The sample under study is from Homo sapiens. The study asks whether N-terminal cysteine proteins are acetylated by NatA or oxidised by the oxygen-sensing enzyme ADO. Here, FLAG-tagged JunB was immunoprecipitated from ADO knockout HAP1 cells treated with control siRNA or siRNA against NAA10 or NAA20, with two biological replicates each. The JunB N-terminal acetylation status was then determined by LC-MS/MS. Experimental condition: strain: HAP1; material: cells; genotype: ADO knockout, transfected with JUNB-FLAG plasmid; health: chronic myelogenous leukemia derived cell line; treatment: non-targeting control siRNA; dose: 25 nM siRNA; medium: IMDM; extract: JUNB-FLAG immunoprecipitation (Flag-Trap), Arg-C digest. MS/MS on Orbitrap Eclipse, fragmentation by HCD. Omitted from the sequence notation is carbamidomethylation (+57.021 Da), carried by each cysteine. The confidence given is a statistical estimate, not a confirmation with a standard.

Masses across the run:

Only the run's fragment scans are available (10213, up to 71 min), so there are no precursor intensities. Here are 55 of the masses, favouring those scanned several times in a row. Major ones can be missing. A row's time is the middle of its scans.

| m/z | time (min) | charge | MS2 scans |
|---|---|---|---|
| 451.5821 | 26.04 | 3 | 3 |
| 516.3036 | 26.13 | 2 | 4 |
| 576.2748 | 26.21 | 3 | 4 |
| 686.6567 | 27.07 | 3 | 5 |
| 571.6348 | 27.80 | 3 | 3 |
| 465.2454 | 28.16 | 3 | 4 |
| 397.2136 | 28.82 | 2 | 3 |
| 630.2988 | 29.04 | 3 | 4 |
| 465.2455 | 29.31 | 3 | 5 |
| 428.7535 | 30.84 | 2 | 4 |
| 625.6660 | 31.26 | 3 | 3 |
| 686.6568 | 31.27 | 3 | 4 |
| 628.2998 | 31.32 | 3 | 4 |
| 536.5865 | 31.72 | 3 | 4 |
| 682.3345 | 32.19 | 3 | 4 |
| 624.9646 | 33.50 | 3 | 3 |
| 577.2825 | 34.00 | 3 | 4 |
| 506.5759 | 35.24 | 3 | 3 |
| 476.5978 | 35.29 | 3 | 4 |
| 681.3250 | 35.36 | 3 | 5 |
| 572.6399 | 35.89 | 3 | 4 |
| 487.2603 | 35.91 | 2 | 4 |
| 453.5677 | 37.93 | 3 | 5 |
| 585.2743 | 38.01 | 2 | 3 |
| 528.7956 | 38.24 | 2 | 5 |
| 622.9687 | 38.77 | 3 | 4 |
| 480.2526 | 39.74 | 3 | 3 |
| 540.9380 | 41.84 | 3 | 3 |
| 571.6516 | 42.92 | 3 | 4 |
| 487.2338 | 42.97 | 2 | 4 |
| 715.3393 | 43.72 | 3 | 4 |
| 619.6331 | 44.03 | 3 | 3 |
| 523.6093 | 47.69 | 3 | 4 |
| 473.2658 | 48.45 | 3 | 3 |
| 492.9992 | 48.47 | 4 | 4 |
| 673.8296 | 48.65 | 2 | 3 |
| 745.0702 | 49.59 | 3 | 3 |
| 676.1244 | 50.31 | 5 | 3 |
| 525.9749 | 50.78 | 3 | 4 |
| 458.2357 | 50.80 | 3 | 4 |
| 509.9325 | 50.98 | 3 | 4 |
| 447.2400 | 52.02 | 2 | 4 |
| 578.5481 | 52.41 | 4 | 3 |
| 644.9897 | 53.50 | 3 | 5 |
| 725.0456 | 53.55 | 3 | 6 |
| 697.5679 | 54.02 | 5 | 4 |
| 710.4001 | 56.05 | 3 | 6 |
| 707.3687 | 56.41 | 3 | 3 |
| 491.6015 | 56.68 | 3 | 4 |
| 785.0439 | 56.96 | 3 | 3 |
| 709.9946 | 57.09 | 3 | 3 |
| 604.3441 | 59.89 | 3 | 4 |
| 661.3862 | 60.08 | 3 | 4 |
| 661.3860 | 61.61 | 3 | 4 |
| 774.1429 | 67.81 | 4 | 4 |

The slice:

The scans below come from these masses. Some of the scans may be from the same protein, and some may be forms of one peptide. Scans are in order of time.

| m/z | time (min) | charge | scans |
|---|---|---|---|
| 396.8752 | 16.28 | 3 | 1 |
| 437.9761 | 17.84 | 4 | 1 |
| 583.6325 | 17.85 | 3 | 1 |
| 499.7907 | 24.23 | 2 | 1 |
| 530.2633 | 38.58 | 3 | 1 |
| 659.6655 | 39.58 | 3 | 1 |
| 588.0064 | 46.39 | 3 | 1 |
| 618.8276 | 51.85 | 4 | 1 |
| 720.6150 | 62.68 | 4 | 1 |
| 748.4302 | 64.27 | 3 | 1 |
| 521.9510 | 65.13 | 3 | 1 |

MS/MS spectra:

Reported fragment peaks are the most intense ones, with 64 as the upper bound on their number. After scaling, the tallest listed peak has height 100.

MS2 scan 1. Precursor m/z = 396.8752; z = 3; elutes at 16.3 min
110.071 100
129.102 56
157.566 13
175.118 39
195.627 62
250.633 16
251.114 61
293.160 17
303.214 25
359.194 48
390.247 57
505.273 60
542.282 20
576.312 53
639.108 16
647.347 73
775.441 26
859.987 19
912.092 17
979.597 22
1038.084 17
Candidate: [Acetyl]-AHYKAADSKR, probability 0.99
Peak labels:
110.071  imm H
647.347  y6
195.627  y3 2+
251.114  b2
505.273  y4
390.247  y3
576.312  y5
359.194  y9 3+
175.118  y1
775.441  y7
303.214  y2

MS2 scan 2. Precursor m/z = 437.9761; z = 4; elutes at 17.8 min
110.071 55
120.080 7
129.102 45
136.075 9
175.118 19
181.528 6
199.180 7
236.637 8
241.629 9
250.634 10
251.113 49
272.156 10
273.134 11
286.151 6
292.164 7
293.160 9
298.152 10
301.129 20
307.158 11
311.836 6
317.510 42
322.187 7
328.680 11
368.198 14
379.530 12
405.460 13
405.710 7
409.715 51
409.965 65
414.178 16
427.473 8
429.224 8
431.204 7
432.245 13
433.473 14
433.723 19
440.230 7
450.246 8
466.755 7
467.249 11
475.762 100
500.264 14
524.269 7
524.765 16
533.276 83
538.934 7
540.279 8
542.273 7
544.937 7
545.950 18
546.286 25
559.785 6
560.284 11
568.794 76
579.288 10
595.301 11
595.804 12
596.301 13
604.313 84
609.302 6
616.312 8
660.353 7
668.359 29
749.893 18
Relative to scan 1, this peptide measures about 560.27 Da heavier. The peaks in common include scan 1's b2 and y1. Moved by the same mass, divided by the ion's charge: that scan's y3 2+ to 475.762 (y7 2+ here), y9 3+ to 545.950 (y13 3+ here).
Candidate: [Acetyl]-AHYKAADSKREQFR, probability 0.99
Peak labels:
475.762  y7 2+
604.313  y10 2+
533.276  y8 2+
568.794  y9 2+
409.965  y13 4+ isotope
110.071  imm H
409.715  y13 4+
251.113  b2
317.510  y7 3+
668.359  y11 2+
546.286  y13 3+ isotope
301.129  int(HY)
175.118  y1
433.723  precursor-NH3 4+
545.950  y13 3+
749.893  y12 2+
414.178  b3
524.765  y8-NH3 2+
368.198  y5 2+
433.473  precursor-H2O 4+
500.264  y12 3+
432.245  y6 2+
596.301  y10-NH3 2+ isotope
595.804  y10-NH3 2+
379.530  y9 3+
595.301  b5-H2O
560.284  y9-NH3 2+
467.249  y7-NH3 2+
273.134  int(HY-CO)
307.158  b5 2+
298.152  b5-H2O 2+
579.288  y4
136.075  imm Y
450.246  y3
429.224  int(HYK)
466.755  y7-H2O 2+
542.273  b4
120.080  imm F
292.164  int(YK)
322.187  y2
559.785  y9-H2O 2+
286.151  int(RE)

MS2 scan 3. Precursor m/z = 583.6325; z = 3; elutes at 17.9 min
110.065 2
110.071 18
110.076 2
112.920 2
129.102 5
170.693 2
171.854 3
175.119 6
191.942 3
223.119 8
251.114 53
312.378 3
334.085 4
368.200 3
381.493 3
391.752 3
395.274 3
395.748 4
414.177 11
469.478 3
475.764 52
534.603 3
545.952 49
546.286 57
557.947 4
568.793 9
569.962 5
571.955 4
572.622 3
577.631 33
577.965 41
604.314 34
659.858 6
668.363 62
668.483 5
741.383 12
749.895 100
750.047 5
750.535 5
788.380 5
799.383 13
The same neutral mass as scan 2, at another charge and at about the same time. Shared peaks include scan 2's y1, y5 2+, y7 2+, y9 2+, y10 2+, y11 2+, y12 2+ and y13 3+.
Candidate: [Acetyl]-AHYKAADSKREQFR, probability 0.99
Peak labels:
749.895  y12 2+
668.363  y11 2+
546.286  y13 3+ isotope
251.114  b2
475.764  y7 2+
545.952  y13 3+
577.965  precursor-NH3 3+
604.314  y10 2+
577.631  precursor-H2O 3+
110.071  imm H
799.383  b7
741.383  y12-NH3 2+
414.177  b3
568.793  y9 2+
223.119  a2
175.119  y1
368.200  y5 2+

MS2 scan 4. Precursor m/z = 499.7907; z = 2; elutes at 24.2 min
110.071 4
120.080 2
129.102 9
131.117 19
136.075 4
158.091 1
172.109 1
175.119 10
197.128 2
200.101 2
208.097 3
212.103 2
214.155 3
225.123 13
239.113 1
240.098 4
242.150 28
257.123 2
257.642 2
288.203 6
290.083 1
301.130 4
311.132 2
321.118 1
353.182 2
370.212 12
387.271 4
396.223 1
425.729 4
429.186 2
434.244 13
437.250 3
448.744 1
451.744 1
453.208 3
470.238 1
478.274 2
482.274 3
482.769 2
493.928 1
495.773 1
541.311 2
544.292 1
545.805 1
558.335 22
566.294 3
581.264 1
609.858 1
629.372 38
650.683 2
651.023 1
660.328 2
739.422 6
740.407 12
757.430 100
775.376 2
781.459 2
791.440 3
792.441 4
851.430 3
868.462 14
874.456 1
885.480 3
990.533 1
Candidate: LQQAGNVLR, probability 0.99
Peak labels:
757.430  y7
629.372  y6
242.150  b2
558.335  y5
868.462  y8-NH3
225.123  b2-NH3
740.407  y7-NH3
370.212  b3
175.119  y1
288.203  y2
387.271  y3
214.155  a2
257.123  int(QQ)
353.182  b3-NH3
200.101  int(QA)
541.311  y5-NH3
172.109  int(QA-CO)
158.091  y1-NH3

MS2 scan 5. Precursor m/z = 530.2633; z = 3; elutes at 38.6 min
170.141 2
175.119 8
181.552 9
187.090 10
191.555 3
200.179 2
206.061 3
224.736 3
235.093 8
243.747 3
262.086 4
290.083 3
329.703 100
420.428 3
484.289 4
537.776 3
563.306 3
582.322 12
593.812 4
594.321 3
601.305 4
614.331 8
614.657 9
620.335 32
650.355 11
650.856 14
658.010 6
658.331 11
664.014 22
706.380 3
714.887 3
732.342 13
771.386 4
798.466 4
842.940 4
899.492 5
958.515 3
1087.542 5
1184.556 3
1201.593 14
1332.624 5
Candidate: CELLQRAGEDLER, probability 0.90
Peak labels:
650.856  y11 2+ isotope
650.355  y11 2+
175.119  y1
593.812  y10 2+
262.086  a2
290.083  b2

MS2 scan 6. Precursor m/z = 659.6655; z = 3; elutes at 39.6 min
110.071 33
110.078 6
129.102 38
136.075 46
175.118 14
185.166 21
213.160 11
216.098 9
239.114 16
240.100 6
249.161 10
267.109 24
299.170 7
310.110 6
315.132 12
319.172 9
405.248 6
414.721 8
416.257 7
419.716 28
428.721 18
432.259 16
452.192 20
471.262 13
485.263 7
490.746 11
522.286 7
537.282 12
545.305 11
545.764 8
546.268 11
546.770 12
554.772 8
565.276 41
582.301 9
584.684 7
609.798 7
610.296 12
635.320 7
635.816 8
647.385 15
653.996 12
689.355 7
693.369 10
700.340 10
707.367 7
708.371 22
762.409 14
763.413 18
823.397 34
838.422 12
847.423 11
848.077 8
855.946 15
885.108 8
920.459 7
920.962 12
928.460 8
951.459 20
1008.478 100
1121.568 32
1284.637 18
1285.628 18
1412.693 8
Candidate: HENAIKYLGQDYEQLR, probability 0.99
Peak labels:
1008.478  y8
136.075  imm Y
565.276  b5
823.397  y6
110.071  imm H
1121.568  y9
419.716  b7-H2O 2+
267.109  b2
708.371  y5
452.192  b4
951.459  y7
428.721  b7 2+
1284.637  y10
763.413  y12 2+
239.114  a2
855.946  y14 2+
175.118  y1
537.282  a5
315.132  int(ENA)
653.996  precursor-NH3 3+
838.422  b7-H2O
920.962  y15 2+ isotope
545.305  y4
847.423  y14-NH3 2+
693.369  b6
635.816  b11 2+ isotope
920.459  y15 2+
416.257  y3
635.320  b11 2+
299.170  int(NAI)
485.263  b8 2+
405.248  int(IKY)

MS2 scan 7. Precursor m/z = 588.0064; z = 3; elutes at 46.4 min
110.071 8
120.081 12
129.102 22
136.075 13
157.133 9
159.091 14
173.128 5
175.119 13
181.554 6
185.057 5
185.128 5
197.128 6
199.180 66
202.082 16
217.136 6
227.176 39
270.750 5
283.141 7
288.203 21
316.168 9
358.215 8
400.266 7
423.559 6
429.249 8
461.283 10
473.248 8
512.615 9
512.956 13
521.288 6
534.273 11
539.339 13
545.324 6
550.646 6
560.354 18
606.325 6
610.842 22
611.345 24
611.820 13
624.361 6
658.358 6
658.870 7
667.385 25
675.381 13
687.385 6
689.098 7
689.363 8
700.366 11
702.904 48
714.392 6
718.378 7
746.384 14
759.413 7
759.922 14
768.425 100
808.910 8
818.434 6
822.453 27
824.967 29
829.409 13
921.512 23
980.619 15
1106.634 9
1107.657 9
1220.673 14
Candidate: ILMAINGKVFDVTKGR, probability 0.99
Peak labels:
768.425  y14 2+
199.180  a2
702.904  y13 2+
227.176  b2
824.967  y15 2+
822.453  y7
667.385  y12 2+
611.345  y11 2+ isotope
921.512  y8
610.842  y11 2+
560.354  y5
1220.673  y11
675.381  y6
175.119  y1
120.081  imm F
461.283  y4
1106.634  y10
157.133  int(AI-CO)
316.168  int(LMA)
512.615  y14 3+
358.215  b3
429.249  b4
658.870  y12-NH3 2+
759.413  y14-H2O 2+
658.358  y6-NH3
185.128  int(AI)

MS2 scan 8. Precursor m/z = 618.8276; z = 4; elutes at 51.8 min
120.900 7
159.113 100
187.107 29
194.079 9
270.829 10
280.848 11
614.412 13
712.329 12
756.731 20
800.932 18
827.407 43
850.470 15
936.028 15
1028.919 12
Candidate: SVEESAGLVGLKLPHQPGGKGWEP, probability 0.60
Peak labels:
159.113  a2
827.407  y8
187.107  b2
800.932  y15 2+
850.470  y16 2+
712.329  y7-H2O

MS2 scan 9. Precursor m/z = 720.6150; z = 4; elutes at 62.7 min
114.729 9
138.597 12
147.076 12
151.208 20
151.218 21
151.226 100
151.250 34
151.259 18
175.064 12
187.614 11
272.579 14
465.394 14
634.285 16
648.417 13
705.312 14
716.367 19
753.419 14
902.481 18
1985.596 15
Candidate: SSFDALKELNDTLKKQLNEASEENR, probability 0.60
Peak labels:
716.367  precursor-NH3 4+
634.285  y5
705.312  y6
147.076  a2

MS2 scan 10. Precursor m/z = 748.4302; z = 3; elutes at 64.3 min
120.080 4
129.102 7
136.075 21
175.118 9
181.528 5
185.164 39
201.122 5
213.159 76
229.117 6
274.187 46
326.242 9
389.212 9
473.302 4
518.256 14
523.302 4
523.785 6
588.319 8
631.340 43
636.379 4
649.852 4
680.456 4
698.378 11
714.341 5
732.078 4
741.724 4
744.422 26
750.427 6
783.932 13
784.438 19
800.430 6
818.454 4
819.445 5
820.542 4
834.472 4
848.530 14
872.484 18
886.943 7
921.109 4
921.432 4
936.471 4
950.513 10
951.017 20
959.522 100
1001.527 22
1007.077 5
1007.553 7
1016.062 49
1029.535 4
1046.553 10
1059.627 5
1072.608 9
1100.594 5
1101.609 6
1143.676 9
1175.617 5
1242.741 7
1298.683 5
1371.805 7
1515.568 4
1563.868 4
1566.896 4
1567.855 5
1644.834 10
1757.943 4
Candidate: VLLPTRPAPPTVEQILEDVR, probability 0.99
Peak labels:
959.522  y17 2+
213.159  b2
1016.062  y18 2+
274.187  y2
631.340  y5
185.164  a2
744.422  y6
1001.527  y8
951.017  y17-NH3 2+
872.484  y7
518.256  y4
848.530  b8
698.378  y12 2+
950.513  y17-H2O 2+
326.242  b3
1143.676  b11
389.212  y3
1072.608  y19 2+
175.118  y1
1007.553  y18-NH3 2+
1242.741  b12
1371.805  b13
229.117  int(VE)
750.427  b14 2+
1100.594  y9
1007.077  y18-H2O 2+
201.122  int(TV)
1298.683  y11
820.542  a8
680.456  b6
473.302  b9 2+
649.852  y11 2+

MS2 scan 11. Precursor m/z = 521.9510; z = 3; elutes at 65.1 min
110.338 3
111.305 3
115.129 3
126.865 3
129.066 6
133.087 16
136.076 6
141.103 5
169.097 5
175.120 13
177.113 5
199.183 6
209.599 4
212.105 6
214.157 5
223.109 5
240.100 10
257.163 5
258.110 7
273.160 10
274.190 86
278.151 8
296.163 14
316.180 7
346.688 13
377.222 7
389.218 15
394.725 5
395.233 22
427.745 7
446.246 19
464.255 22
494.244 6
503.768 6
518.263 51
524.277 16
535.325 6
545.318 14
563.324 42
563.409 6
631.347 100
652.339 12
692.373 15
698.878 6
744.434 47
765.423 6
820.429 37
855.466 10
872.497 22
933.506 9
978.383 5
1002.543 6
Compared with scan 10, this peptide measures about 679.44 Da lighter. The peaks in common include scan 10's y1, y2, y3, y4, y5, y6 and y7. Moved by the same mass: that scan's b8 to 169.097 (b2 here), b13 to 692.373 (b7 here).
Candidate: PAPPTVEQILEDVR, probability 0.99
Peak labels:
631.347  y5
274.190  y2
518.263  y4
744.434  y6
563.324  b6
820.429  b8
872.497  y7
464.255  b5
395.233  int(PPTV)
446.246  b5-H2O
524.277  int(PPTVE)
692.373  b7
389.218  y3
545.318  b6-H2O
296.163  int(PPT)
175.120  y1
652.339  int(PPTVEQ)
240.100  int(EQ-H2O)
855.466  y7-NH3
933.506  b9
278.151  int(PPT-H2O)
258.110  int(EQ)
316.180  y5 2+
427.745  y7-H2O 2+
257.163  y2-NH3
169.097  b2
141.103  a2

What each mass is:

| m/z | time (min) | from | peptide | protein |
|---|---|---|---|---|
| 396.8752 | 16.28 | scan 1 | [Acetyl]-AHYKAADSKR | MYCBP |
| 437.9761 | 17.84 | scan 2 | [Acetyl]-AHYKAADSKREQFR | MYCBP |
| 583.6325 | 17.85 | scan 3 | [Acetyl]-AHYKAADSKREQFR | MYCBP |
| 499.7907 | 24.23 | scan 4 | LQQAGNVLR | C19orf25 |
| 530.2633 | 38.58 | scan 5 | CELLQRAGEDLER | C19orf25 |
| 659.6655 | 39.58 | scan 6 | HENAIKYLGQDYEQLR | CAPN1 |
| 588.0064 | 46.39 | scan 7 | ILMAINGKVFDVTKGR | PGRMC1 |
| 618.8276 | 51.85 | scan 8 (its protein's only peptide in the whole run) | SVEESAGLVGLKLPHQPGGKGWEP (uncertain) | FMC1, if the peptide is right (rests on one peptide) |
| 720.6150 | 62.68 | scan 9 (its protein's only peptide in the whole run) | SSFDALKELNDTLKKQLNEASEENR (uncertain) | CCDC138, if the peptide is right (rests on one peptide) |
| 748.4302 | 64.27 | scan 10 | VLLPTRPAPPTVEQILEDVR | C19orf25 |
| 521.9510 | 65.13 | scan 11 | PAPPTVEQILEDVR | C19orf25 |

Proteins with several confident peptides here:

- Scans 1, 2 and 3: 2 peptides of c-Myc-binding protein (MYCBP, Q99417). These scans cover residues 2-15 of its 103 residues.
- Scans 4, 5, 10 and 11: 4 peptides of UPF0449 protein C19orf25 (C19orf25, Q9UFG5). These scans cover residues 9-28, 76-84 and 87-99 of its 118 residues.